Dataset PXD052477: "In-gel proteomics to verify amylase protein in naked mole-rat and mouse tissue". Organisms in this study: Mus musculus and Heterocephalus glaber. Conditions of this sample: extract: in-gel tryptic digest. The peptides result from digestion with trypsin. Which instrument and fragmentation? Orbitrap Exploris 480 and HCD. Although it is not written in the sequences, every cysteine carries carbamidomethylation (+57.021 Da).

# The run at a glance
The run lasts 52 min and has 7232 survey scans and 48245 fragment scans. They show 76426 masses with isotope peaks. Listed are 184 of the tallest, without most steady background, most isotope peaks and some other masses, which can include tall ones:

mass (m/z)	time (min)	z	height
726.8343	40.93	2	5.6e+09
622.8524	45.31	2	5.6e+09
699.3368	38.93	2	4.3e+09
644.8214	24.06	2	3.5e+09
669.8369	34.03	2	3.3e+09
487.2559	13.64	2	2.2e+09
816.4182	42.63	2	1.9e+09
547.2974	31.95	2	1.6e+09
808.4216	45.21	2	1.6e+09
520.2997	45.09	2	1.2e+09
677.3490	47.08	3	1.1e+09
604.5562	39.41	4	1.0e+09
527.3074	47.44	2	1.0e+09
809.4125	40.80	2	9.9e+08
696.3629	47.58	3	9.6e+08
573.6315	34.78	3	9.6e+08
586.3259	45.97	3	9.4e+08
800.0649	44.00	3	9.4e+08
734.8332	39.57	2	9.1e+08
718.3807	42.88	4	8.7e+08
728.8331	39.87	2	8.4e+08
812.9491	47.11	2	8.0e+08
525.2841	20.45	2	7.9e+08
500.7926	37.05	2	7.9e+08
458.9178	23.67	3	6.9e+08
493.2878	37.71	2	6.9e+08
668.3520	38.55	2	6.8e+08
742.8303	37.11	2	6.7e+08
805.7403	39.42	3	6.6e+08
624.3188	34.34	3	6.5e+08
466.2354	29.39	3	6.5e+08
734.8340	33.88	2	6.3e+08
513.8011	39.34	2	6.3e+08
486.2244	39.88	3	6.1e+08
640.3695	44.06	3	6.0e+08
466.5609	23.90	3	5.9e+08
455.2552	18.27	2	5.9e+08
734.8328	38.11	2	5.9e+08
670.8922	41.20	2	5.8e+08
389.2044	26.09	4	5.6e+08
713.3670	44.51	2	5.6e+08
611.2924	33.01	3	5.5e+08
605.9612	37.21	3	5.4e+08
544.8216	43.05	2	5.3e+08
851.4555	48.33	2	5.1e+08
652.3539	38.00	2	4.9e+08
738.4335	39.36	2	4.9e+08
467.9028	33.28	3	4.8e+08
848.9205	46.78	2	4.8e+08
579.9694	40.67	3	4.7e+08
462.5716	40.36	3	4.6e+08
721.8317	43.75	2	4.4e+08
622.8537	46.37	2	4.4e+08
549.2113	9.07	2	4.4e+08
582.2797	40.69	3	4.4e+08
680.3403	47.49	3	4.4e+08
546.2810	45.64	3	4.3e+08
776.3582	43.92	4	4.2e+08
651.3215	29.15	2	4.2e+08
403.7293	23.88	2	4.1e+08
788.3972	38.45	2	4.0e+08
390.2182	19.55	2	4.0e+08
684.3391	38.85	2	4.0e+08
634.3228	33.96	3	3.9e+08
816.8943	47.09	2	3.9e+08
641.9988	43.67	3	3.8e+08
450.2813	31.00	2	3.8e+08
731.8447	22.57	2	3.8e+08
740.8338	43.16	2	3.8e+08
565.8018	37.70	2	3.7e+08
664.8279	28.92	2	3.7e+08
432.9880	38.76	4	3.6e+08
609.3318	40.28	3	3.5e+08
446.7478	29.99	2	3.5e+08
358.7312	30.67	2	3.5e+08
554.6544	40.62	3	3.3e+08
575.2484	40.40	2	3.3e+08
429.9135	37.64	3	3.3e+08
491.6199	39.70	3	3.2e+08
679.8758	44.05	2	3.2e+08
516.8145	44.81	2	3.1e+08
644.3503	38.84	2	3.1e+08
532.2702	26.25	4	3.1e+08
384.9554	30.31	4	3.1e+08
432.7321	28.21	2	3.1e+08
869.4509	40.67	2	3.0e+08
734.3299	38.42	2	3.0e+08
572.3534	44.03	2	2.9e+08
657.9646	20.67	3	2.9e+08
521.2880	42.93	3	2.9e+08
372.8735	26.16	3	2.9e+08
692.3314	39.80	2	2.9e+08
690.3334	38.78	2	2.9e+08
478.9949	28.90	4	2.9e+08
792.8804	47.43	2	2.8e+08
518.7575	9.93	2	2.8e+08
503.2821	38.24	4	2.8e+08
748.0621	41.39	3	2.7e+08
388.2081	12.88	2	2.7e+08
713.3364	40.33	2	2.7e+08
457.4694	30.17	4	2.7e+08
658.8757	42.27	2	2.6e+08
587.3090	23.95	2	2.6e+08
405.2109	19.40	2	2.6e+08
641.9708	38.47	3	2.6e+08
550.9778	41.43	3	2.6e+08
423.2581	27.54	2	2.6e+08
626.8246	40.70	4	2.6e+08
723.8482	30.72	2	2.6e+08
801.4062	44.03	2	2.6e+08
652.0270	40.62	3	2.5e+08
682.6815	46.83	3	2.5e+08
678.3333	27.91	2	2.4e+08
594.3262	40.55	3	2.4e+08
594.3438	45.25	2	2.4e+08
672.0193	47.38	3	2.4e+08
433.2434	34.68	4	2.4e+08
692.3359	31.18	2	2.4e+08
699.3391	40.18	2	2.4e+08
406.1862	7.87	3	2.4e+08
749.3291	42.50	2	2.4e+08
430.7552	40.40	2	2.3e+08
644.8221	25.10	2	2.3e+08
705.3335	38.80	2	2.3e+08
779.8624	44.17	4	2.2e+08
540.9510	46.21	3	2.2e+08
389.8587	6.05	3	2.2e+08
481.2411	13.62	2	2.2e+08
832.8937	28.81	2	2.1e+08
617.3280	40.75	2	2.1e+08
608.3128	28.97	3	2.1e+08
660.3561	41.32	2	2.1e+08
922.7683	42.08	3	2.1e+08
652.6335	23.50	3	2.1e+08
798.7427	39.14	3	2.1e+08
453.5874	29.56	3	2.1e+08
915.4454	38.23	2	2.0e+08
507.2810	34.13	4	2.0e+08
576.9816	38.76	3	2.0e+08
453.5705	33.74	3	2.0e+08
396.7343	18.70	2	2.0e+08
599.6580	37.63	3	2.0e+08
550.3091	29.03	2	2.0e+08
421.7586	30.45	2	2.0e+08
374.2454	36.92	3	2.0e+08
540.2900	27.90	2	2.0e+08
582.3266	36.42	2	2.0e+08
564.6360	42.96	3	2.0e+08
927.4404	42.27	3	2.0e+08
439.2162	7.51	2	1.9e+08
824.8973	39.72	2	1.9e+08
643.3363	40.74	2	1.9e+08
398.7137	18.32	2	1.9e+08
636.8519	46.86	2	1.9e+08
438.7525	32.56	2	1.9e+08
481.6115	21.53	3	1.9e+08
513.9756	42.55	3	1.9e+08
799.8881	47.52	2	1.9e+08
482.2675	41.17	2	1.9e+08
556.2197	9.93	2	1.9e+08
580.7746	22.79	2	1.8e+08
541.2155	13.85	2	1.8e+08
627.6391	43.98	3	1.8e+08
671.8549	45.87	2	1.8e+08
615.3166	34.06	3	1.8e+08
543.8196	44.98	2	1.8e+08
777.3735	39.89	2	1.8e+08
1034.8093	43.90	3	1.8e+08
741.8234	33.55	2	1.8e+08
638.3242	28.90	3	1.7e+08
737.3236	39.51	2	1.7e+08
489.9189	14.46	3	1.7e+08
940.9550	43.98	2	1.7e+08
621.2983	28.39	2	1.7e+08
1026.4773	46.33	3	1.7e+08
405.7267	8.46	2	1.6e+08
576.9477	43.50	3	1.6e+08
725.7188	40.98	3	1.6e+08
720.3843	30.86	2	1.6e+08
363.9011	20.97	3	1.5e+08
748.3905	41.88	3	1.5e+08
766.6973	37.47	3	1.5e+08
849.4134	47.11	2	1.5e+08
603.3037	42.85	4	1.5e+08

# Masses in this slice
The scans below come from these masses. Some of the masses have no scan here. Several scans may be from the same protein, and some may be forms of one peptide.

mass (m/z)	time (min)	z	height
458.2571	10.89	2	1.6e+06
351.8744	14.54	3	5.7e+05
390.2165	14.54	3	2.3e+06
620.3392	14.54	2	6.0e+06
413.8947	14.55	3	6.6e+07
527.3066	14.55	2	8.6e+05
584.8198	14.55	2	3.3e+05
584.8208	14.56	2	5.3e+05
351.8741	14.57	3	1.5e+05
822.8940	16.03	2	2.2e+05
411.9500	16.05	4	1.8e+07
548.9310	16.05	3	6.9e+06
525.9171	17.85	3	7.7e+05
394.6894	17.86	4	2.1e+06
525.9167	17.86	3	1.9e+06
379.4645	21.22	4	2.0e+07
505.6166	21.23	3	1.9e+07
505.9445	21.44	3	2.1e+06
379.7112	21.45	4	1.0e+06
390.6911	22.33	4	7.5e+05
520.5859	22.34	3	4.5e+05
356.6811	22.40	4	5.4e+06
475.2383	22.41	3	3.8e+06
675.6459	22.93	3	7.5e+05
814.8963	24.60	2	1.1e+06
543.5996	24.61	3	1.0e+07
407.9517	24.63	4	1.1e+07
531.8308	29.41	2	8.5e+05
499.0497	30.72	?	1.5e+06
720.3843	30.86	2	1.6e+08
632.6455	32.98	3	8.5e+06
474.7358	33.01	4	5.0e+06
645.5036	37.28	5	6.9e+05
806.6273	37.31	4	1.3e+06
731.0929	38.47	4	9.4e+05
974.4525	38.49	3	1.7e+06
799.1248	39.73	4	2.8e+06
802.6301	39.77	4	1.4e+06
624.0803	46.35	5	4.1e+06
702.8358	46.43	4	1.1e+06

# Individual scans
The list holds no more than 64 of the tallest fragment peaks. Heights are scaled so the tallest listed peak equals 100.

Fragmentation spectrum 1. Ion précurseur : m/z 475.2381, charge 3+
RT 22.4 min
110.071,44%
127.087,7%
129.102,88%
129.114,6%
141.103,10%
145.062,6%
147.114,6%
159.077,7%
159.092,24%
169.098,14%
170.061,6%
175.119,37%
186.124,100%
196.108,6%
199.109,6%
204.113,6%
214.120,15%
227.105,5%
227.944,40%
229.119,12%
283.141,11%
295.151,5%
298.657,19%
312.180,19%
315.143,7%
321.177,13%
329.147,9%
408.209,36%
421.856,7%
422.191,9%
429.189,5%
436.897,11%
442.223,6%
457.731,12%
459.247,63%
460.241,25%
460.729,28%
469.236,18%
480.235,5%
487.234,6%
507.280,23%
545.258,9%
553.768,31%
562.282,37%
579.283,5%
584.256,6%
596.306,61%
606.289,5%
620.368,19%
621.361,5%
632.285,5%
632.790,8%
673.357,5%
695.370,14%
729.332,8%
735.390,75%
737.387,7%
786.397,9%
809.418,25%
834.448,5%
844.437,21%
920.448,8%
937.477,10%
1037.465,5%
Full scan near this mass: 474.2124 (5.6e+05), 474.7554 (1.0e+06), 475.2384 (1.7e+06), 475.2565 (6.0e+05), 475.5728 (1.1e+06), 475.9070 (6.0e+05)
Peak annotations: y1 = 175.119, y2 = 312.180, y3 = 459.247, y4 = 596.306, y4++ = 298.657, y5 = 695.370, y6 = 809.418, y7 = 937.477, y8++ = 562.282, y10+++ = 436.897, b4 = 487.234, b6 = 729.332, y2-NH3 = 295.151, y3-NH3 = 442.223, y4-NH3 = 579.283, y7-NH3 = 920.448, y7-NH3++ = 460.729, y8-NH3++ = 553.768, b3-H2O = 283.141, a2 = 145.062, internal GK = 186.124, internal NV = 214.120, internal WQ = 315.143, internal HFH = 422.191, internal WQN = 429.189, imm H = 110.071, imm R = 129.114, imm W = 159.092
Leading candidate: DGKWQNVHFHR (near certain)
Protein: Calcium/calmodulin-dependent protein kinase type II subunit delta (Camk2d, Q6PHZ2, Mus musculus)

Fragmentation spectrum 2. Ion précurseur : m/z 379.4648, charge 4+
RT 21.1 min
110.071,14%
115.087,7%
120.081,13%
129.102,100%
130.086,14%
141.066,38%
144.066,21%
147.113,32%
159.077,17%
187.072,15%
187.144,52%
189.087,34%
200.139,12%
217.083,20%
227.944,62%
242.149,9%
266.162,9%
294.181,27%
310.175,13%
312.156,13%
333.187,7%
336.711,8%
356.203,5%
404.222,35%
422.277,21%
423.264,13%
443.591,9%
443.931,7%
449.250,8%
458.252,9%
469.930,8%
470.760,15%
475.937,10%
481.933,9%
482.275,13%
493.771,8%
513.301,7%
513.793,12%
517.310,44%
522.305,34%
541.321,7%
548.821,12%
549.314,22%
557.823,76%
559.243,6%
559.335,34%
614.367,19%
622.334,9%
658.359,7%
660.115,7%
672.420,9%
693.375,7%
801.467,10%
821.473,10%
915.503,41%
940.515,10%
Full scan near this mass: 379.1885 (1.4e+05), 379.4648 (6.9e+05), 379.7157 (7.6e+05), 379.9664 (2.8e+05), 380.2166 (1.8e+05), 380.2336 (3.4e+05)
Peak annotations: y1 = 147.113, y2 = 294.181, y3 = 422.277, y4 = 559.335, y5 = 672.420, y5++ = 336.711, y6 = 801.467, y7 = 915.503, y7++ = 458.252, y8++ = 522.305, y9++ = 557.823, y10++ = 614.367, y11+++ = 443.591, y12+++ = 481.933, b2 = 187.072, y1-H2O = 129.102, y1-NH3 = 130.086, y4-H2O = 541.321, y7-H2O++ = 449.250, y8-H2O++ = 513.301, y8-NH3++ = 513.793, y9-H2O++ = 548.821, y9-NH3++ = 549.314, a2 = 159.077, internal DT-CO = 189.087, internal AK = 200.139, internal DT = 217.083, internal HK = 266.162, imm H = 110.071, imm F = 120.081
Leading candidate: ADTIAKNELHKFK (near certain)
Protein: Septin-11 (Septin11, Q8C1B7, Mus musculus)

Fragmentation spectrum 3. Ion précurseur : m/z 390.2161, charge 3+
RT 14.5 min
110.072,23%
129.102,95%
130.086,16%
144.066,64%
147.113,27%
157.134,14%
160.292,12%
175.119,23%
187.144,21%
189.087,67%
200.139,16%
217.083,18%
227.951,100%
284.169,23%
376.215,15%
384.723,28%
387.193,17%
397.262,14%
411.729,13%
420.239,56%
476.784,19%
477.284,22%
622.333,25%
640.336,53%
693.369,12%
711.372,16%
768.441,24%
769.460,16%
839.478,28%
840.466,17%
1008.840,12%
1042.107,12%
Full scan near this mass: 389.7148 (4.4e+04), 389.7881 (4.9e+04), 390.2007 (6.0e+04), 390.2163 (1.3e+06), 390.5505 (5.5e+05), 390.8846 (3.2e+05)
Peak annotations: y1 = 147.113, y2 = 284.169, y3 = 397.262, y5 = 640.336, y6 = 768.441, y6++ = 384.723, y7 = 839.478, y7++ = 420.239, y8++ = 476.784, b2 = 217.083, y1-H2O = 129.102, y1-NH3 = 130.086, y5-H2O = 622.333, y6-NH3++ = 376.215, y7-NH3++ = 411.729, a2 = 189.087, internal AK = 200.139, imm H = 110.072, y8++ isotope = 477.284
Leading candidate: DTIAKNELHK (near certain)
Protein: Septin-11 (Septin11, Q8C1B7, Mus musculus)

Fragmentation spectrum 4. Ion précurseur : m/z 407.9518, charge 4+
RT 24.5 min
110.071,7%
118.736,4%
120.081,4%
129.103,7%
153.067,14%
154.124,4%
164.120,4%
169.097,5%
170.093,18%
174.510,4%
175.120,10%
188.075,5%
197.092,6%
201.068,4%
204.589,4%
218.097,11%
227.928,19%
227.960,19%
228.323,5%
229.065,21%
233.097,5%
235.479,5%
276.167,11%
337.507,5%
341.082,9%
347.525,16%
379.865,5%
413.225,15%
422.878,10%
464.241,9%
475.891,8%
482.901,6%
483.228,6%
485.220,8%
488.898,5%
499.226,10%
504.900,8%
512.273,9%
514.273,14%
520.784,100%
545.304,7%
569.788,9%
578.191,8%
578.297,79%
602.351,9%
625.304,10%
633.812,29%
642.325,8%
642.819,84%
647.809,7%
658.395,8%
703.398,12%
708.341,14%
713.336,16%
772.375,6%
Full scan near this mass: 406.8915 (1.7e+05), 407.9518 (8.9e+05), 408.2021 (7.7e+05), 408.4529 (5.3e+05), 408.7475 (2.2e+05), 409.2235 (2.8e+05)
Peak annotations: y1 = 175.120, y2 = 276.167, y3 = 413.225, y4 = 514.273, y7++ = 464.241, y8++ = 520.784, y8+++ = 347.525, y9++ = 578.297, y10++ = 642.819, y11++ = 708.341, y5-NH3 = 625.304, y8-NH3++ = 512.273, y9-NH3++ = 569.788, y10-H2O++ = 633.812, b2-NH3 = 197.092, imm H = 110.071
Leading candidate: VNMEDLREQTHTR (near certain)
Protein: Septin-11 (Septin11, Q8C1B7, Mus musculus)

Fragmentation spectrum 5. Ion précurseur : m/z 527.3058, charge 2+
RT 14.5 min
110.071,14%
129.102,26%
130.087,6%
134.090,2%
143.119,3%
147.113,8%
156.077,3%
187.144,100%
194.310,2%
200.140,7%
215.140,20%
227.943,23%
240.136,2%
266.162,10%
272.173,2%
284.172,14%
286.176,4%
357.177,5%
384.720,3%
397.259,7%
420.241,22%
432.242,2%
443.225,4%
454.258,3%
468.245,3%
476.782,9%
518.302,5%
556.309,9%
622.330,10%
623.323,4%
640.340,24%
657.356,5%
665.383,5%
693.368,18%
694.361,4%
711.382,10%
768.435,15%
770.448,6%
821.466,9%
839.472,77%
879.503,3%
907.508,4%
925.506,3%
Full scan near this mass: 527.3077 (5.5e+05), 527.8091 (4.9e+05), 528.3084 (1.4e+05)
Against scan 3, the neutral mass is about 115.03 Da lighter. The two peak together, so the shorter may have broken off the longer in the ion source. Shared peaks include that scan's y2, y3, y5, y6, y6++, y7, y7++ and y8++.
Peak annotations: y1 = 147.113, y2 = 284.172, y3 = 397.259, y5 = 640.340, y6 = 768.435, y6++ = 384.720, y7 = 839.472, y7++ = 420.241, y8++ = 476.782, b2 = 215.140, b3 = 286.176, b6 = 657.356, b7 = 770.448, b8 = 907.508, b8++ = 454.258, y1-H2O = 129.102, y1-NH3 = 130.087, y2-H2O = 266.162, y5-H2O = 622.330, y5-NH3 = 623.323, y7-H2O = 821.466, a2 = 187.144, a8 = 879.503, precursor-H2O++ = 518.302, internal AK = 200.140, internal NEL = 357.177, internal AKNE = 443.225, imm H = 110.071
Leading candidate: TIAKNELHK (near certain)
Protein: Septin-11 (Septin11, Q8C1B7, Mus musculus)

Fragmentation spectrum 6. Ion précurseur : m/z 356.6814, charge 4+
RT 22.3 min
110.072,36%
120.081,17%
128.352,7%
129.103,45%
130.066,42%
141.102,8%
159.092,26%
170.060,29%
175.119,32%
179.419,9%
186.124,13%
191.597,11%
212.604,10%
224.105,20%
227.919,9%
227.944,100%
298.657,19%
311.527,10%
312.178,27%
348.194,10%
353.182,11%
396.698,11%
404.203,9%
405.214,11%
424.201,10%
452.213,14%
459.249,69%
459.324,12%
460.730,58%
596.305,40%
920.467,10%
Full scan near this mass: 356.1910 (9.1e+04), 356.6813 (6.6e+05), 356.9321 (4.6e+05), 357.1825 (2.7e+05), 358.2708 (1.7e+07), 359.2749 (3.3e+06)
Same neutral mass as scan 1, in a different charge state and at about the same time. Shared peaks include that scan's y1, y2, y3, y4 and y4++.
Peak annotations: y1 = 175.119, y2 = 312.178, y3 = 459.249, y4 = 596.305, y4++ = 298.657, y5++ = 348.194, y6++ = 405.214, y6-NH3++ = 396.698, y7-NH3++ = 460.730, internal GK = 186.124, imm H = 110.072, imm F = 120.081, imm W = 159.092
Leading candidate: DGKWQNVHFHR (near certain)
Protein: Calcium/calmodulin-dependent protein kinase type II subunit delta (Camk2d, Q6PHZ2, Mus musculus)

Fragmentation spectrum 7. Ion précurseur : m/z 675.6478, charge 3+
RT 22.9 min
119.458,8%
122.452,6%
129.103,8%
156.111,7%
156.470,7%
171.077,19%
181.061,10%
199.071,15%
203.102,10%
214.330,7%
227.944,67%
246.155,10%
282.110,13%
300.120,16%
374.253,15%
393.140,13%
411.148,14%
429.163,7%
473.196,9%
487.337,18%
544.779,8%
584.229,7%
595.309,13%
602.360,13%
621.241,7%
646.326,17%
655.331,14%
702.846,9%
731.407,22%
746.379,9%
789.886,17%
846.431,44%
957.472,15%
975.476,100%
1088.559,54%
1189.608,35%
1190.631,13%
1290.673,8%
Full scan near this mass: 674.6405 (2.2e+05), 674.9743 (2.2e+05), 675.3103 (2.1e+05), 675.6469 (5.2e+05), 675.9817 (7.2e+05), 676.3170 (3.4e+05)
Peak annotations: y2 = 246.155, y4 = 487.337, y5 = 602.360, y6 = 731.407, y7 = 846.431, y8 = 975.476, y9 = 1088.559, y9++ = 544.779, y10 = 1189.608, y10++ = 595.309, y12++ = 702.846, y13++ = 746.379, y14++ = 789.886, b6 = 621.241, y8-H2O = 957.472, b2-H2O = 199.071, b3-H2O = 300.120, b4-H2O = 429.163, internal TT = 203.102
Leading candidate: ESTESSNTTIEDEDVK[+14.0157]AR (long shot); else ESTESSNTTIEDED[+14.0157]VKAR (long shot)
Protein: Calcium/calmodulin-dependent protein kinase type II subunit delta (Camk2d, Q6PHZ2, Mus musculus), if the peptide is right

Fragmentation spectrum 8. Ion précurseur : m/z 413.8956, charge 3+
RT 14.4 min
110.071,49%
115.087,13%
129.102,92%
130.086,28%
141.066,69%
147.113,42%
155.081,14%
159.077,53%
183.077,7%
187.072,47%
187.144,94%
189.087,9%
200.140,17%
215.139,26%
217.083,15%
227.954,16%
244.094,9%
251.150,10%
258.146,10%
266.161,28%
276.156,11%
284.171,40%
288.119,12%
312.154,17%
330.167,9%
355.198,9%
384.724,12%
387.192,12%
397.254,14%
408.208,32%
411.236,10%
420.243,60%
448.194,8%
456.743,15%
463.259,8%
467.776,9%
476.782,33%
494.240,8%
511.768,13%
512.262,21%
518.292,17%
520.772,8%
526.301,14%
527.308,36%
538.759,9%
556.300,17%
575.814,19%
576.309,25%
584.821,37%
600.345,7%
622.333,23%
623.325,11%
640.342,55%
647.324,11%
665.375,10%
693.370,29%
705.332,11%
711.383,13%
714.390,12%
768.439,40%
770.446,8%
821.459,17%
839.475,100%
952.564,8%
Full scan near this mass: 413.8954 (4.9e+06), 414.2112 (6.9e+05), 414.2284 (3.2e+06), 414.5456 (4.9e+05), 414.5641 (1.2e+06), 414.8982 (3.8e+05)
Compared with scan 3, the neutral mass is about 71.04 Da heavier. The two peak together, so the shorter may have broken off the longer in the ion source. The peaks in common include that scan's y2, y3, y5, y6, y6++, y7, y7++ and y8++. Shifted by that mass: scan 3's b2 to 288.119 (b3 here).
Peak annotations: y1 = 147.113, y2 = 284.171, y3 = 397.254, y4 = 526.301, y5 = 640.342, y6 = 768.439, y6++ = 384.724, y7 = 839.475, y7++ = 420.243, y8 = 952.564, y8++ = 476.782, y9++ = 527.308, y10++ = 584.821, b2 = 187.072, b3 = 288.119, b6 = 600.345, b7 = 714.390, y1-H2O = 129.102, y1-NH3 = 130.086, y2-H2O = 266.161, y5-H2O = 622.333, y5-NH3 = 623.325, y7-H2O = 821.459, y7-H2O++ = 411.236, y8-H2O++ = 467.776, y9-H2O++ = 518.292, y10-H2O++ = 575.814, y10-NH3++ = 576.309, a2 = 159.077, internal TI-CO = 187.144, internal DT-CO = 189.087, internal AK = 200.140, internal TI = 215.139, internal DT = 217.083, internal NE = 244.094, internal LH = 251.150, internal DTI-H2O = 312.154, internal DTI = 330.167, internal NELH = 494.240, imm H = 110.071
Leading candidate: ADTIAKNELHK (near certain)
Protein: Septin-11 (Septin11, Q8C1B7, Mus musculus)

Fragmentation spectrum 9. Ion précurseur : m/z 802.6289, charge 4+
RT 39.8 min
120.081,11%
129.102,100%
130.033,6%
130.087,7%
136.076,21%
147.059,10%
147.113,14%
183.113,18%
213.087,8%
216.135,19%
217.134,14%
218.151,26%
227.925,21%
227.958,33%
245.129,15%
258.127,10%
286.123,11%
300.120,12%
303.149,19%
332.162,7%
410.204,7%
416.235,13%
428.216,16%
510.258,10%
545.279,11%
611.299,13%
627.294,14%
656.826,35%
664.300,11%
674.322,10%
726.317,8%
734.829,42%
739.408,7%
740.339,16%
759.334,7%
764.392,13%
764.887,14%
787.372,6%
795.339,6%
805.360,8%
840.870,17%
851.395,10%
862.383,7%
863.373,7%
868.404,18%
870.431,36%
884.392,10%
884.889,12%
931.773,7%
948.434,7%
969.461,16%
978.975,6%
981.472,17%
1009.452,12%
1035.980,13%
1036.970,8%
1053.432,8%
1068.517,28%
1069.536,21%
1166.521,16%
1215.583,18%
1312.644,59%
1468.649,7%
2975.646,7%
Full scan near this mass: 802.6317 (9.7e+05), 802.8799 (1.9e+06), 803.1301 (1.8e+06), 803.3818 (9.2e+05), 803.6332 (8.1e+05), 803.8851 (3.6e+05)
Peak annotations: y1 = 147.113, y2 = 218.151, y4 = 510.258, y5 = 611.299, y7 = 868.404, y9 = 1068.517, y10 = 1215.583, y11 = 1312.644, y11++ = 656.826, y13++ = 764.392, y15++ = 870.431, y18++ = 1035.980, b2 = 303.149, b3 = 416.235, b4 = 545.279, b5 = 674.322, b6 = 805.360, b7 = 862.383, b8 = 1009.452, b12 = 1468.649, b12++ = 734.829, b14++ = 840.870, b15++ = 884.392, b16++ = 948.434, y1-H2O = 129.102, y1-NH3 = 130.087, y17-H2O++ = 969.461, b2-NH3 = 286.123, b12-NH3++ = 726.317, internal DP = 213.087, internal SK = 216.135, internal PF-CO = 217.134, internal PF = 245.129, internal PDS = 300.120, internal PFS = 332.162, internal PDSK = 428.216, imm F = 120.081, imm Y = 136.076, y13++ isotope = 764.887, b15++ isotope = 884.889
Leading candidate: CK[+14.0157]LEEMGFKDTDPDSKPFSLQETYEAK (very likely)
Protein: Septin-11 (Septin11, Q8C1B7, Mus musculus) (or a close relative)

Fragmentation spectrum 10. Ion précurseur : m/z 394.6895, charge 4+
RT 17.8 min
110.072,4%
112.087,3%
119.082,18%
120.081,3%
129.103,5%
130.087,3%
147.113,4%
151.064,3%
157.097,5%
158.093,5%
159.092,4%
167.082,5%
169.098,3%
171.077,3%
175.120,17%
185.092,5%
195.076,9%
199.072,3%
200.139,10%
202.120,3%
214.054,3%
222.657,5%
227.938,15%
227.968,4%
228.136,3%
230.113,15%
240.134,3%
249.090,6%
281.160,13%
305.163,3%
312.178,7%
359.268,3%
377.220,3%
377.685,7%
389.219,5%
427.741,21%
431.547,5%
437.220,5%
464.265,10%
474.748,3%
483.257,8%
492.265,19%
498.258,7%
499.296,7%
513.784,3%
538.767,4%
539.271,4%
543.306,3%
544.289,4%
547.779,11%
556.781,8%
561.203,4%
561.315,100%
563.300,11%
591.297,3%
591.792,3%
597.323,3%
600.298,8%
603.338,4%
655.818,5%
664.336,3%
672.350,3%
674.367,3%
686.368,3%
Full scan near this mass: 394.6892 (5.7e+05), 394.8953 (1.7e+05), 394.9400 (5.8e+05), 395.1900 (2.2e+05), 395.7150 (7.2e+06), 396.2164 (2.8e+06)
Peak annotations: y1 = 175.120, y2 = 312.178, y3 = 498.258, y4 = 597.323, y5++ = 377.220, y6++ = 427.741, y7++ = 492.265, y8++ = 556.781, y9++ = 600.298, y10++ = 664.336, b2 = 249.090, y1-NH3 = 158.093, y7-H2O++ = 483.257, y8-H2O++ = 547.779, y9-H2O++ = 591.297, y9-NH3++ = 591.792, y10-NH3++ = 655.818, b2-CH4SO = 185.092, internal TRVW = 543.306, imm H = 110.072, imm R-NH3 = 112.087, imm W = 159.092
Leading candidate: TM[+15.9949]QSEETRVWHR (near certain)
Protein: Calcium/calmodulin-dependent protein kinase type II subunit delta (Camk2d, Q6PHZ2, Mus musculus)

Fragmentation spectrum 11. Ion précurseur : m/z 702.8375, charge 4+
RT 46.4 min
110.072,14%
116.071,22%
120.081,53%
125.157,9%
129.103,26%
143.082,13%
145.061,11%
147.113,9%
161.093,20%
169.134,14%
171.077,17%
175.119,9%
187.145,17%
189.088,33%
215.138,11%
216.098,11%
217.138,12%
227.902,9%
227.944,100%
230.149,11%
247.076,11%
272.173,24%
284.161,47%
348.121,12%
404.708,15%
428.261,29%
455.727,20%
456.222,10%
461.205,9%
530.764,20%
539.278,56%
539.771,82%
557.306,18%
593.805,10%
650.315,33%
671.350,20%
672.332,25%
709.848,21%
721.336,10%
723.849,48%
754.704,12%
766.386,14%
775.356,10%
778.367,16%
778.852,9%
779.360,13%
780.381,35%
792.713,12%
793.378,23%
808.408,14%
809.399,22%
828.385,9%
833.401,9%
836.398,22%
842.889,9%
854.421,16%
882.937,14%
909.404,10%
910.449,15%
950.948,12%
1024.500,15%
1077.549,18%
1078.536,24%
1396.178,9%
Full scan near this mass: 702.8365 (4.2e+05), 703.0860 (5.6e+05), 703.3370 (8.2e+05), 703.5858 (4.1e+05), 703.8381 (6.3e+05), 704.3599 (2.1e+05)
Peak annotations: y1 = 175.119, y4 = 428.261, y5 = 557.306, y6 = 672.332, y7 = 809.399, y8 = 910.449, y8++ = 455.727, y10 = 1078.536, y10++ = 539.771, y14++ = 778.852, y15++ = 842.889, y21+++ = 792.713, y22+++ = 836.398, b2 = 189.088, y10-H2O++ = 530.764, b2-H2O = 171.077, b3-H2O = 284.161, a2 = 161.093, internal MDT = 348.121, internal TLMD = 461.205, imm H = 110.072, imm F = 120.081, y14++ isotope = 779.360
Leading candidate: STLMDTLFNTKFESDPATHN[+0.9840]EPGVR (likely); else STLMDTLFN[+0.9840]TKFESDPATHNEPGVR (long shot); else STLMDTLFNTKFESDPATHNEPGVR picked at isotope +1 (long shot)
Protein: Septin-11 (Septin11, Q8C1B7, Mus musculus), if the peptide is right

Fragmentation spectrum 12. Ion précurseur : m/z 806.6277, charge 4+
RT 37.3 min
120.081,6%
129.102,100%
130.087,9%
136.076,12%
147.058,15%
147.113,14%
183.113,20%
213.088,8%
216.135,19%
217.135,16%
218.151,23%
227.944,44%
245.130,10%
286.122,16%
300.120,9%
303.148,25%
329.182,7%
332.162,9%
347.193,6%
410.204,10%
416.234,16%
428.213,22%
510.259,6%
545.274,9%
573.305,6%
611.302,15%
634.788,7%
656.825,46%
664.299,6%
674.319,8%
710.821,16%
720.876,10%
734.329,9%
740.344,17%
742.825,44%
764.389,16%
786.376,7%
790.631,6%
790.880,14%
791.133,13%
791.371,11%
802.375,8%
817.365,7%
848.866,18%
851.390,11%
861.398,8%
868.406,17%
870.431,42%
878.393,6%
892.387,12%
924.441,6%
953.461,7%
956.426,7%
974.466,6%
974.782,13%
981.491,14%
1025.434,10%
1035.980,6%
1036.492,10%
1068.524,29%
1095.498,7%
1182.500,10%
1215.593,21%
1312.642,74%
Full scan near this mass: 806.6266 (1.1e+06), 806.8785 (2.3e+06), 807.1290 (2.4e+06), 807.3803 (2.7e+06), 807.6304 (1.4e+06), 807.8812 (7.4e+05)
Relative to scan 9, this peptide measures about 16.00 Da heavier. Shared peaks include scan 9's y7, y9, y10, y11, y11++, y13++, y15++ and y18++. Moved by the same mass, divided by the ion's charge: scan 9's b12++ to 742.825, b14++ to 848.866, b15++ to 892.387, b16++ to 956.426.
Peak annotations: y1 = 147.113, y2 = 218.151, y3 = 347.193, y4 = 510.259, y5 = 611.302, y6 = 740.344, y7 = 868.406, y8 = 981.491, y9 = 1068.524, y10 = 1215.593, y11 = 1312.642, y11++ = 656.825, y12++ = 720.876, y13++ = 764.389, y15++ = 870.431, y18++ = 1035.980, b2 = 303.148, b3 = 416.234, b4 = 545.274, b5 = 674.319, b10++ = 634.788, b12++ = 742.825, b14++ = 848.866, b15++ = 892.387, b16++ = 956.426, y1-H2O = 129.102, y1-NH3 = 130.087, y3-H2O = 329.182, b2-NH3 = 286.122, precursor-CH4SO++++ = 790.631, precursor-NH3++++ = 802.375, internal DP = 213.088, internal SK = 216.135, internal PF-CO = 217.135, internal PF = 245.130, internal PDS = 300.120, internal PFS = 332.162, internal PDSK = 428.213, internal PFSLQ = 573.305, imm F = 120.081, imm Y = 136.076, precursor-CH4SO++++ isotope = 790.880, precursor-CH4SO++++ 2nd isotope = 791.133
Leading candidate: CK[+14.0157]LEEM[+15.9949]GFKDTDPDSKPFSLQETYEAK (very likely)
Protein: Septin-11 (Septin11, Q8C1B7, Mus musculus) (or a close relative)

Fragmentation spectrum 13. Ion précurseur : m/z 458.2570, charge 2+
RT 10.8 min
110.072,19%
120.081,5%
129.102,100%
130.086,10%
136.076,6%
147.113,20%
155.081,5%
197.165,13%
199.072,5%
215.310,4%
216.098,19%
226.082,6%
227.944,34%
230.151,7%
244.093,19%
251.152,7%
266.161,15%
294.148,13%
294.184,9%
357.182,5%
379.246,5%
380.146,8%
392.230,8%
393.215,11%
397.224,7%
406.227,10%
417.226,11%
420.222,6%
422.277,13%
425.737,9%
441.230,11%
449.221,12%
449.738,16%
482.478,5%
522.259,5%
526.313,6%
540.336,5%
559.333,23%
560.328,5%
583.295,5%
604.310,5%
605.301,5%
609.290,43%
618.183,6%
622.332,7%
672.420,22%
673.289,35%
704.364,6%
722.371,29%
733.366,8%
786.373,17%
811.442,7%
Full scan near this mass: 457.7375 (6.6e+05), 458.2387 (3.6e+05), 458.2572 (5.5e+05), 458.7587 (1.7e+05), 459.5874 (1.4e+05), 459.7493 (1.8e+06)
Compared with scan 2, the neutral mass is about 599.33 Da lighter. The peaks in common include scan 2's y1, y2, y3, y4 and y5.
Peak annotations: y1 = 147.113, y2 = 294.184, y3 = 422.277, y4 = 559.333, y5 = 672.420, b2 = 244.093, b5 = 622.332, y1-H2O = 129.102, y1-NH3 = 130.086, y6-H2O++ = 392.230, b2-H2O = 226.082, b5-NH3 = 605.301, a2 = 216.098, internal LHK = 379.246, internal LHKF = 526.313, imm H = 110.072, imm F = 120.081
Leading candidate: NELHKFK (near certain)
Protein: Septin-11 (Septin11, Q8C1B7, Mus musculus)

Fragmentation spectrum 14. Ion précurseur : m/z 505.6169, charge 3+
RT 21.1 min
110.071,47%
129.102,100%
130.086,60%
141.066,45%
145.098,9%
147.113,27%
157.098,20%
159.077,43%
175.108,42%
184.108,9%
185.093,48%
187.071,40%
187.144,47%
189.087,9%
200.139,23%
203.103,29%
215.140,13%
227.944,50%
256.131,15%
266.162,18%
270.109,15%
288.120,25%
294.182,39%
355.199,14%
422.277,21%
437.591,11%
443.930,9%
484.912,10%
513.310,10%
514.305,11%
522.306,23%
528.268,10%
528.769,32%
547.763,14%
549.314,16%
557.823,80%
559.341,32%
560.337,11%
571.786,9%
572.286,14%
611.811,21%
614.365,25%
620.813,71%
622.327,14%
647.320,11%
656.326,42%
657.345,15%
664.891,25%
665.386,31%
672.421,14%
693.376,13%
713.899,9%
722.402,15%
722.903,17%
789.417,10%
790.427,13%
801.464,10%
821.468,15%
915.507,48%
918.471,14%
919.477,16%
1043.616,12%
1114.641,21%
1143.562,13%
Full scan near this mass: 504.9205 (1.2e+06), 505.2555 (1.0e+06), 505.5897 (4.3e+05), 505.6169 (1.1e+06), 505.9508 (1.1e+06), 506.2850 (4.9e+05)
Same neutral mass as scan 2, at another charge and at about the same time. Recurring here: scan 2's y3, y4, y5, y6, y7, y8++, y9++ and y10++.
Peak annotations: y1 = 147.113, y2 = 294.182, y3 = 422.277, y4 = 559.341, y5 = 672.421, y6 = 801.464, y7 = 915.507, y8++ = 522.306, y9 = 1114.641, y9++ = 557.823, y10++ = 614.365, y11++ = 664.891, y12++ = 722.402, b2 = 187.071, b3 = 288.120, y1-H2O = 129.102, y1-NH3 = 130.086, y9-NH3++ = 549.314, b3-H2O = 270.109, a2 = 159.077, internal TI-CO = 187.144, internal AK = 200.139, internal TI = 215.140, internal HK = 266.162, imm H = 110.071, y12++ isotope = 722.903
Leading candidate: ADTIAKNELHKFK (near certain)
Protein: Septin-11 (Septin11, Q8C1B7, Mus musculus)

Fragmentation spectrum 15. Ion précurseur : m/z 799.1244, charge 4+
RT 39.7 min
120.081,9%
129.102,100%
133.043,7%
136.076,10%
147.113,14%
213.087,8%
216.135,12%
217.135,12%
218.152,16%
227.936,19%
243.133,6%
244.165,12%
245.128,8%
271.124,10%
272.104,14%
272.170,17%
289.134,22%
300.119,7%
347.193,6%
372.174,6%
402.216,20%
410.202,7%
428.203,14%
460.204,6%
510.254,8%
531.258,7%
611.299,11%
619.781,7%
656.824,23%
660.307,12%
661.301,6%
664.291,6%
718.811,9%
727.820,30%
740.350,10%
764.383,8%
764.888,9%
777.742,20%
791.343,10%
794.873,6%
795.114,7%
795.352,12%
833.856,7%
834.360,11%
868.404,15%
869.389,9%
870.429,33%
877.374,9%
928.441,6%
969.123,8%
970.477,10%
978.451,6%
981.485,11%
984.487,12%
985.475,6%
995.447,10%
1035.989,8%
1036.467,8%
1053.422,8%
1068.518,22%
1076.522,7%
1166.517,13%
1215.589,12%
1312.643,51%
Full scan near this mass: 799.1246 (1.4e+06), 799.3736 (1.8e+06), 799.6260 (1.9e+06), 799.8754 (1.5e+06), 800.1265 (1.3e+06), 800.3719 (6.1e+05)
Relative to scan 9, this peptide measures about 14.02 Da lighter. Shared peaks include that scan's y7, y9, y10, y11, y11++, y13++, y15++ and y18++. Moved by the same mass: that scan's b2 to 289.134, b3 to 402.216, b4 to 531.258, b5 to 660.307, b6 to 791.343.
Peak annotations: y1 = 147.113, y2 = 218.152, y3 = 347.193, y4 = 510.254, y5 = 611.299, y6 = 740.350, y7 = 868.404, y8 = 981.485, y9 = 1068.518, y10 = 1215.589, y11 = 1312.643, y11++ = 656.824, y13++ = 764.383, y15++ = 870.429, y17++ = 978.451, y18++ = 1035.989, y25+++ = 969.123, b2 = 289.134, b3 = 402.216, b4 = 531.258, b5 = 660.307, b6 = 791.343, b8 = 995.447, b10++ = 619.781, b12++ = 727.820, b14++ = 833.856, b15++ = 877.374, y1-H2O = 129.102, b2-H2O = 271.124, b2-NH3 = 272.104, b11-H2O++ = 661.301, b12-H2O++ = 718.811, a1 = 133.043, precursor-NH3++++ = 794.873, internal DP = 213.087, internal SK = 216.135, internal PF-CO = 217.135, internal LE = 243.133, internal PF = 245.128, internal PDS = 300.119, internal LEE = 372.174, internal KDTD = 460.204, imm F = 120.081, imm Y = 136.076, y13++ isotope = 764.888, b14++ isotope = 834.360
Leading candidate: CKLEEMGFKDTDPDSKPFSLQETYEAK (near certain)
Protein: Septin-11 (Septin11, Q8C1B7, Mus musculus) (or a close relative)

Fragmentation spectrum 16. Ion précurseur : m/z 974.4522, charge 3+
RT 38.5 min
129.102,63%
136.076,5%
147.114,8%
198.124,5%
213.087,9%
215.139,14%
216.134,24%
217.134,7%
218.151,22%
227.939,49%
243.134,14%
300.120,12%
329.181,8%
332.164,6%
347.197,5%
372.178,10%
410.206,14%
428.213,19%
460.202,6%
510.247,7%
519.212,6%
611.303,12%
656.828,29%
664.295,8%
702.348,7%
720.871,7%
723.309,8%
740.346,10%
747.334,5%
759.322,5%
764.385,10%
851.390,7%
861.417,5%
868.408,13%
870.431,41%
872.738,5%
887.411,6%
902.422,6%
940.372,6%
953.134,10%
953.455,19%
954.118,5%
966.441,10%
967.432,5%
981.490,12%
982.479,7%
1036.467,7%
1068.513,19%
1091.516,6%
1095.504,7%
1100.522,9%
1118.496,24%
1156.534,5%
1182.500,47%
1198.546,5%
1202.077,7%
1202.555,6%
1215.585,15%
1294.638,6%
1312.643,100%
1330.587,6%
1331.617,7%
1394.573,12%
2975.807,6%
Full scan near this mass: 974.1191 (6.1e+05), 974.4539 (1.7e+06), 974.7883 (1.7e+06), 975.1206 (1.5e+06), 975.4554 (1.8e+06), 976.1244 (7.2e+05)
Compared with scan 15, the neutral mass is about 272.13 Da lighter. Recurring here: that scan's y7, y8, y9, y10, y11, y11++, y13++ and y15++. Moved by the same mass: scan 15's b6 to 519.212 (b4 here), b8 to 723.309 (b6 here).
Peak annotations: y1 = 147.114, y2 = 218.151, y3 = 347.197, y4 = 510.247, y5 = 611.303, y6 = 740.346, y7 = 868.408, y8 = 981.490, y9 = 1068.513, y10 = 1215.585, y11 = 1312.643, y11++ = 656.828, y12++ = 720.871, y13++ = 764.385, y15++ = 870.431, y21++ = 1202.077, b2 = 243.134, b3 = 372.178, b4 = 519.212, b6 = 723.309, b7 = 851.390, b8 = 966.441, b10 = 1182.500, b12 = 1394.573, b19++ = 1091.516, y1-H2O = 129.102, y3-H2O = 329.181, y10-NH3 = 1198.546, y11-H2O = 1294.638, y15-H2O++ = 861.417, y23-NH3++ = 1331.617, b8-CH4SO = 902.422, b10-CH4SO = 1118.496, b12-CH4SO = 1330.587, a2 = 215.139, internal SK-H2O = 198.124, internal DP = 213.087, internal SK = 216.134, internal PDS = 300.120, internal PFS = 332.164, internal PDSK = 428.213, internal KDTD = 460.202, internal PFSLQE = 702.348, imm Y = 136.076
Leading candidate: LEEM[+15.9949]GFKDTDPDSKPFSLQETYEAK (near certain)
Protein: Septin-11 (Septin11, Q8C1B7, Mus musculus) (or a close relative)

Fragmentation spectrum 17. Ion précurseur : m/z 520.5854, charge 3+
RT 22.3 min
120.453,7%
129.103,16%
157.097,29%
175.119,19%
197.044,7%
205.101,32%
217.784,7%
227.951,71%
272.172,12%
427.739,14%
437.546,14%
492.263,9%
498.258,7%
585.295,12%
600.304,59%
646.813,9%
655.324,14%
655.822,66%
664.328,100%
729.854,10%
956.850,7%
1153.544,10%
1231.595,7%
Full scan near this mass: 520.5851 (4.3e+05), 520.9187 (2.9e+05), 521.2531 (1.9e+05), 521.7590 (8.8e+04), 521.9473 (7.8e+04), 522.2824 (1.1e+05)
Against scan 10, the neutral mass is about 15.99 Da lighter. The peaks in common include that scan's y1, y3, y6++, y7++, y9++ and y10++.
Peak annotations: y1 = 175.119, y3 = 498.258, y6++ = 427.739, y7++ = 492.263, y9++ = 600.304, y10++ = 664.328, y11++ = 729.854, y10-H2O++ = 655.324, y10-NH3++ = 655.822, a2 = 205.101
Leading candidate: TMQSEETRVWHR (near certain)
Protein: Calcium/calmodulin-dependent protein kinase type II subunit delta (Camk2d, Q6PHZ2, Mus musculus)

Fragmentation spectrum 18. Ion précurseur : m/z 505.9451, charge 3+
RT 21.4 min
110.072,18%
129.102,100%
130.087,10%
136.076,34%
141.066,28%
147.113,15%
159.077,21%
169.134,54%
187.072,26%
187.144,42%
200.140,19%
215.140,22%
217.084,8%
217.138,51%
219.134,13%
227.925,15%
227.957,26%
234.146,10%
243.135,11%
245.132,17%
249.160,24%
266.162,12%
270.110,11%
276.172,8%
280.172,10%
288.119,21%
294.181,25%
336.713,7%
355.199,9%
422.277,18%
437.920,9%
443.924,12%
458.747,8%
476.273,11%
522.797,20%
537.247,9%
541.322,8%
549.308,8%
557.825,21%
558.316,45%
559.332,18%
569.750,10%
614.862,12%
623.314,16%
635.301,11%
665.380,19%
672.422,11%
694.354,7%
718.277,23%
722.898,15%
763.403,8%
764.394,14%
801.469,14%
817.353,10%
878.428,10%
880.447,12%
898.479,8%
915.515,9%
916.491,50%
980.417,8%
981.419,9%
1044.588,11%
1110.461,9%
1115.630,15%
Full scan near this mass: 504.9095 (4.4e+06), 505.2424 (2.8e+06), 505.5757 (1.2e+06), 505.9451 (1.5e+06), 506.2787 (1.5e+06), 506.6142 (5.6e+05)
Relative to scan 2, the neutral mass is about 0.98 Da heavier. Shared peaks include scan 2's b2, y1, y2, y3, y4, y5, y5++ and y6. Moved by the same mass, divided by the ion's charge: that scan's y7 to 916.491, y7++ to 458.747, y8++ to 522.797, y9++ to 558.316, y10++ to 614.862.
Peak annotations: y1 = 147.113, y2 = 294.181, y3 = 422.277, y4 = 559.332, y4++ = 280.172, y5 = 672.422, y5++ = 336.713, y6 = 801.469, y7 = 916.491, y7++ = 458.747, y8 = 1044.588, y8++ = 522.797, y9 = 1115.630, y9++ = 558.316, y10++ = 614.862, y11++ = 665.380, y11+++ = 443.924, y12++ = 722.898, b2 = 187.072, b3 = 288.119, y1-H2O = 129.102, y1-NH3 = 130.087, y2-H2O = 276.172, y7-H2O = 898.479, y9-H2O++ = 549.308, b3-H2O = 270.110, a2 = 159.077, imm H = 110.072
Leading candidate: ADTIAKN[+0.9840]ELHKFK (near certain)
Protein: Septin-11 (Septin11, Q8C1B7, Mus musculus)

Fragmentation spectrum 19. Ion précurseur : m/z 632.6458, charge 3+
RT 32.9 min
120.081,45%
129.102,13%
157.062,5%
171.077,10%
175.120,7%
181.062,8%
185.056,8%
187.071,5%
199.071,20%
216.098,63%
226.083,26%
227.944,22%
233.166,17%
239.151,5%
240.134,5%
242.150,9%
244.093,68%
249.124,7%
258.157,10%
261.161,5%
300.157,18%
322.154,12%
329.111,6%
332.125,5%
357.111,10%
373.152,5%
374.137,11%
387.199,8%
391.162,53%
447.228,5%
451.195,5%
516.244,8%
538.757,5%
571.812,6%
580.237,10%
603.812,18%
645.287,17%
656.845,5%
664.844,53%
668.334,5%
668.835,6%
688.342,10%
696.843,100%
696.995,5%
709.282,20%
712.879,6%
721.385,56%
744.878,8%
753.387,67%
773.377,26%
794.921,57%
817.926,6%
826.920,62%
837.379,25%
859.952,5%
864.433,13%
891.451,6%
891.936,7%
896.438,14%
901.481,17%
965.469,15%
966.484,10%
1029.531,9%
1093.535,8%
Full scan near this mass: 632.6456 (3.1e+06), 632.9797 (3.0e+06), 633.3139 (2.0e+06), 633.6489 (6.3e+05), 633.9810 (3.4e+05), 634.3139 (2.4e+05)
Peak annotations: y1 = 175.120, y2 = 322.154, y3 = 451.195, y4 = 580.237, y5 = 709.282, y6 = 837.379, y7 = 965.469, y8 = 1093.535, y9++ = 603.812, y10++ = 668.334, y11++ = 696.843, y12++ = 753.387, y13++ = 826.920, y14++ = 891.451, b2 = 244.093, b3 = 391.162, y2-CH4SO = 258.157, y3-CH4SO = 387.199, y4-CH4SO = 516.244, y5-CH4SO = 645.287, y6-CH4SO = 773.377, y7-CH4SO = 901.481, y8-CH4SO = 1029.531, y8-NH3++ = 538.757, y9-CH4SO++ = 571.812, y11-CH4SO++ = 664.844, y12-CH4SO++ = 721.385, y12-NH3++ = 744.878, y13-CH4SO++ = 794.921, b2-H2O = 226.083, b3-H2O = 373.152, b3-NH3 = 374.137, a2 = 216.098, internal GE = 187.071, internal FL-CO = 233.166, internal LQ = 242.150, internal FL = 261.161, internal LGE = 300.157, imm F = 120.081, y10++ isotope = 668.835
Leading candidate: NEFLGELQKKEEEM[+15.9949]R (near certain)
Protein: Septin-11 (Septin11, Q8C1B7, Mus musculus) (or a close relative)

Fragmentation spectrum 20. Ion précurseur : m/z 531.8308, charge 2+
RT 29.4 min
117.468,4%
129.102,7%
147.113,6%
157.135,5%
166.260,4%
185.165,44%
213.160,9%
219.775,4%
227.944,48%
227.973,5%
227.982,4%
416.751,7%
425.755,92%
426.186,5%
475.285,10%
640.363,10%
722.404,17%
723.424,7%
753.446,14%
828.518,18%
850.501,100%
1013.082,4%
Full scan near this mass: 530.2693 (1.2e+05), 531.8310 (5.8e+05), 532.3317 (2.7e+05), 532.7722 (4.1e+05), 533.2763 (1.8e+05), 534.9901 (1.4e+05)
Peak annotations: no assignments
Leading candidate: unassigned

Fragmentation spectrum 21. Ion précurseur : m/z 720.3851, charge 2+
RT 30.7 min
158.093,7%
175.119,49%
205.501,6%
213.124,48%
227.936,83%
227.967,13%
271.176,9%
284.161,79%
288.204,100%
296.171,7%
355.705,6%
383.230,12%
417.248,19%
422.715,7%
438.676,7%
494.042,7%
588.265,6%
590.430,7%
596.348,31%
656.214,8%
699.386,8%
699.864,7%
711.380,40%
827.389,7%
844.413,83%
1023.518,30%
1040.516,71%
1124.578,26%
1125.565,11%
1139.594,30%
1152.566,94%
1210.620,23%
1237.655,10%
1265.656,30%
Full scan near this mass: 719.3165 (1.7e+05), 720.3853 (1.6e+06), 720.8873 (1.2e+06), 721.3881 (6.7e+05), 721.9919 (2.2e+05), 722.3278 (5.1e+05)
Peak annotations: y1 = 175.119, y2 = 288.204, y3 = 417.248, y7 = 844.413, y7++ = 422.715, b2 = 213.124, b3 = 284.161, b4 = 383.230, b6 = 596.348, b10 = 1023.518, b11 = 1152.566, b12 = 1265.656, y1-NH3 = 158.093, y2-NH3 = 271.176, y7-NH3 = 827.389, y9-NH3 = 1040.516, y10-NH3 = 1139.594, y11-NH3 = 1210.620, a11 = 1124.578, a12 = 1237.655, precursor-H2O++ = 711.380
Leading candidate: [+42.0106]-AVAVGRPSNEELR (near certain)
Protein: Septin-11 (Septin11, Q8C1B7, Mus musculus)

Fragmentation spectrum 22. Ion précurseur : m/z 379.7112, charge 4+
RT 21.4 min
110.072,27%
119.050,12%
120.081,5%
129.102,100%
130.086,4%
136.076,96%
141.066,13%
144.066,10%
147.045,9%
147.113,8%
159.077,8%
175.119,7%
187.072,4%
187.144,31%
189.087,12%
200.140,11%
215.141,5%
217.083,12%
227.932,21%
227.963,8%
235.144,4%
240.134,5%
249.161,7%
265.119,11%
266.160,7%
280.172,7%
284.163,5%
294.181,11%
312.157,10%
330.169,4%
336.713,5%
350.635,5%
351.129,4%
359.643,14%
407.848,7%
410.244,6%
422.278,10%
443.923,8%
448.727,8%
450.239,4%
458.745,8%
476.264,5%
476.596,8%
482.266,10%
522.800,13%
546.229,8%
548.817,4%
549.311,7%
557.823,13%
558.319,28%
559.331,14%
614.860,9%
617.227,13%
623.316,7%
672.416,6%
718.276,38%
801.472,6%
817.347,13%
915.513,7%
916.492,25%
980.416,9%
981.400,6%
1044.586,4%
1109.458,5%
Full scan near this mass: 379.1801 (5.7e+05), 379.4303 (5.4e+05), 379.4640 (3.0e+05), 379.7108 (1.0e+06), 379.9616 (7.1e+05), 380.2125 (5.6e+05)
The same neutral mass as scan 18, in a different charge state and at about the same time. The peaks in common include that scan's y6, y7, y7++, y8, y8++, y9++, y10++ and y11+++.
Peak annotations: y1 = 147.113, y2 = 294.181, y3 = 422.278, y4 = 559.331, y4++ = 280.172, y5 = 672.416, y5++ = 336.713, y6 = 801.472, y7 = 916.492, y7++ = 458.745, y8 = 1044.586, y8++ = 522.800, y9++ = 558.319, y10++ = 614.860, y10+++ = 410.244, y11+++ = 443.923, y12+++ = 482.266, b2 = 187.072, y1-H2O = 129.102, y1-NH3 = 130.086, y7-NH3++ = 450.239, y9-H2O++ = 549.311, a2 = 159.077, internal DTI-H2O = 312.157, internal DTI = 330.169, imm H = 110.072, imm F = 120.081
Leading candidate: ADTIAKN[+0.9840]ELHKFK (near certain)
Protein: Septin-11 (Septin11, Q8C1B7, Mus musculus)

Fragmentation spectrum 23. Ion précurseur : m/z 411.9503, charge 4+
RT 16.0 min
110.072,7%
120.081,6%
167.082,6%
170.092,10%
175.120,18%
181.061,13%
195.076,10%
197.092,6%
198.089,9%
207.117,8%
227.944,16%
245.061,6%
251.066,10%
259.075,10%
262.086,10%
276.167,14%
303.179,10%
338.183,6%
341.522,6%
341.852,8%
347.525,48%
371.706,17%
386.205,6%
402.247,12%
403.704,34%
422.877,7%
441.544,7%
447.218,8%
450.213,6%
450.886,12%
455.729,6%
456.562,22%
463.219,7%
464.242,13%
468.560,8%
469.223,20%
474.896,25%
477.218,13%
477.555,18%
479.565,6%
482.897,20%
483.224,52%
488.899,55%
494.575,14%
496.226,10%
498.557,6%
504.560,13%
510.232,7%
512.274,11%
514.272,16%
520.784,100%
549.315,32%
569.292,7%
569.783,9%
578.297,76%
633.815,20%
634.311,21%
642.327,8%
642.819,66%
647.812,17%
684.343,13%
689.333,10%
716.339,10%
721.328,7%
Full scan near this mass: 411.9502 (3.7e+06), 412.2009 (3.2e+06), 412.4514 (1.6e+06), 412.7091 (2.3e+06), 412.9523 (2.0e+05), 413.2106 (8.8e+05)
Against scan 4, this peptide measures about 15.99 Da heavier. Recurring here: that scan's y1, y2, y4, y7++, y8++, y8+++, y9++ and y10++. Moved by the same mass, divided by the ion's charge: scan 4's y11++ to 716.339.
Peak annotations: y1 = 175.120, y2 = 276.167, y3++ = 207.117, y4 = 514.272, y5 = 642.327, y7++ = 464.242, y8++ = 520.784, y8+++ = 347.525, y9++ = 578.297, y10++ = 642.819, y11++ = 716.339, y7-NH3++ = 455.729, y8-NH3++ = 512.274, y9-H2O++ = 569.292, y9-NH3++ = 569.783, y10-H2O++ = 633.815, y10-NH3++ = 634.311, y11-CH4SO++ = 684.343, b2-NH3 = 197.092, internal NM[+15.9949] = 262.086, imm H = 110.072
Leading candidate: VNM[+15.9949]EDLREQTHTR (near certain)
Protein: Septin-11 (Septin11, Q8C1B7, Mus musculus)

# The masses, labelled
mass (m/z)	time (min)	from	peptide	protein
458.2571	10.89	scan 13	NELHKFK	Septin11
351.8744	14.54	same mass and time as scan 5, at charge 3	TIAKNELHK	Septin11
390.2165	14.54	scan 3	DTIAKNELHK	Septin11
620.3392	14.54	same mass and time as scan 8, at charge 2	ADTIAKNELHK	Septin11
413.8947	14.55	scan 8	ADTIAKNELHK	Septin11
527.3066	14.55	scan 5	TIAKNELHK	Septin11
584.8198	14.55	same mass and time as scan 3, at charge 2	DTIAKNELHK	Septin11
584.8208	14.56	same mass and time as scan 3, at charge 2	DTIAKNELHK	Septin11
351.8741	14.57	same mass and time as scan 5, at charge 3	TIAKNELHK	Septin11
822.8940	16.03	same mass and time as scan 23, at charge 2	VNM[+15.9949]EDLREQTHTR	Septin11
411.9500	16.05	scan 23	VNM[+15.9949]EDLREQTHTR	Septin11
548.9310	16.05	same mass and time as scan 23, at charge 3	VNM[+15.9949]EDLREQTHTR	Septin11
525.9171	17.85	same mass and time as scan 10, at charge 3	TM[+15.9949]QSEETRVWHR	Camk2d
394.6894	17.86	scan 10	TM[+15.9949]QSEETRVWHR	Camk2d
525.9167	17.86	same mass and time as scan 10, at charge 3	TM[+15.9949]QSEETRVWHR	Camk2d
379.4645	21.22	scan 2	ADTIAKNELHKFK	Septin11
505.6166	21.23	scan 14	ADTIAKNELHKFK	Septin11
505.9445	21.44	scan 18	ADTIAKN[+0.9840]ELHKFK	Septin11
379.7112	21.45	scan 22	ADTIAKN[+0.9840]ELHKFK	Septin11
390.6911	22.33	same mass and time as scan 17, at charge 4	TMQSEETRVWHR	Camk2d
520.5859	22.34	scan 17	TMQSEETRVWHR	Camk2d
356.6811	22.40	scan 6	DGKWQNVHFHR	Camk2d
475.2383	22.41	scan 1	DGKWQNVHFHR	Camk2d
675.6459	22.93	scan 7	ESTESSNTTIEDEDVK[+14.0157]AR (only a guess)	Camk2d, if the peptide is right
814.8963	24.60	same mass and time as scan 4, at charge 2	VNMEDLREQTHTR	Septin11
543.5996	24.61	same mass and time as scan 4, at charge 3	VNMEDLREQTHTR	Septin11
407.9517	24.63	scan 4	VNMEDLREQTHTR	Septin11
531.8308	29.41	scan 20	unassigned	-
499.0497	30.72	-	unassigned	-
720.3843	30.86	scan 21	[+42.0106]-AVAVGRPSNEELR	Septin11
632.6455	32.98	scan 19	NEFLGELQKKEEEM[+15.9949]R	Septin11 (or a close relative)
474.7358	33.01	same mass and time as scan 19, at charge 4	NEFLGELQKKEEEM[+15.9949]R	Septin11 (or a close relative)
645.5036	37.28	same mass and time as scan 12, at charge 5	CK[+14.0157]LEEM[+15.9949]GFKDTDPDSKPFSLQETYEAK	Septin11 (or a close relative)
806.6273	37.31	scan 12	CK[+14.0157]LEEM[+15.9949]GFKDTDPDSKPFSLQETYEAK	Septin11 (or a close relative)
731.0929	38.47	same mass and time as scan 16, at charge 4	LEEM[+15.9949]GFKDTDPDSKPFSLQETYEAK	Septin11 (or a close relative)
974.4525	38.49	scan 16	LEEM[+15.9949]GFKDTDPDSKPFSLQETYEAK	Septin11 (or a close relative)
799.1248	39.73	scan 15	CKLEEMGFKDTDPDSKPFSLQETYEAK	Septin11 (or a close relative)
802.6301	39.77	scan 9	CK[+14.0157]LEEMGFKDTDPDSKPFSLQETYEAK	Septin11 (or a close relative)
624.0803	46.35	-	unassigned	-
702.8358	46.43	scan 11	STLMDTLFNTKFESDPATHN[+0.9840]EPGVR (uncertain)	Septin11, if the peptide is right

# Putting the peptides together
- Scans 1, 6, 10 and 17: 2 peptides of Calcium/calmodulin-dependent protein kinase type II subunit delta (Camk2d, Q6PHZ2, Mus musculus). These scans cover residues 446-457 and 459-469 of its 499 residues. Scan 7 may belong here too.
- Scans 2, 3, 4, 5, 8, 9, 12, 13, 14, 15, 16, 18, 19, 21, 22 and 23: 10 peptides of Septin-11 (Septin11, Q8C1B7, Mus musculus). These scans cover residues 2-14, 185-197, 280-292, 300-326 and 328-342 of its 431 residues. 3 of the peptides could also come from a close relative. Scan 11 may belong here too.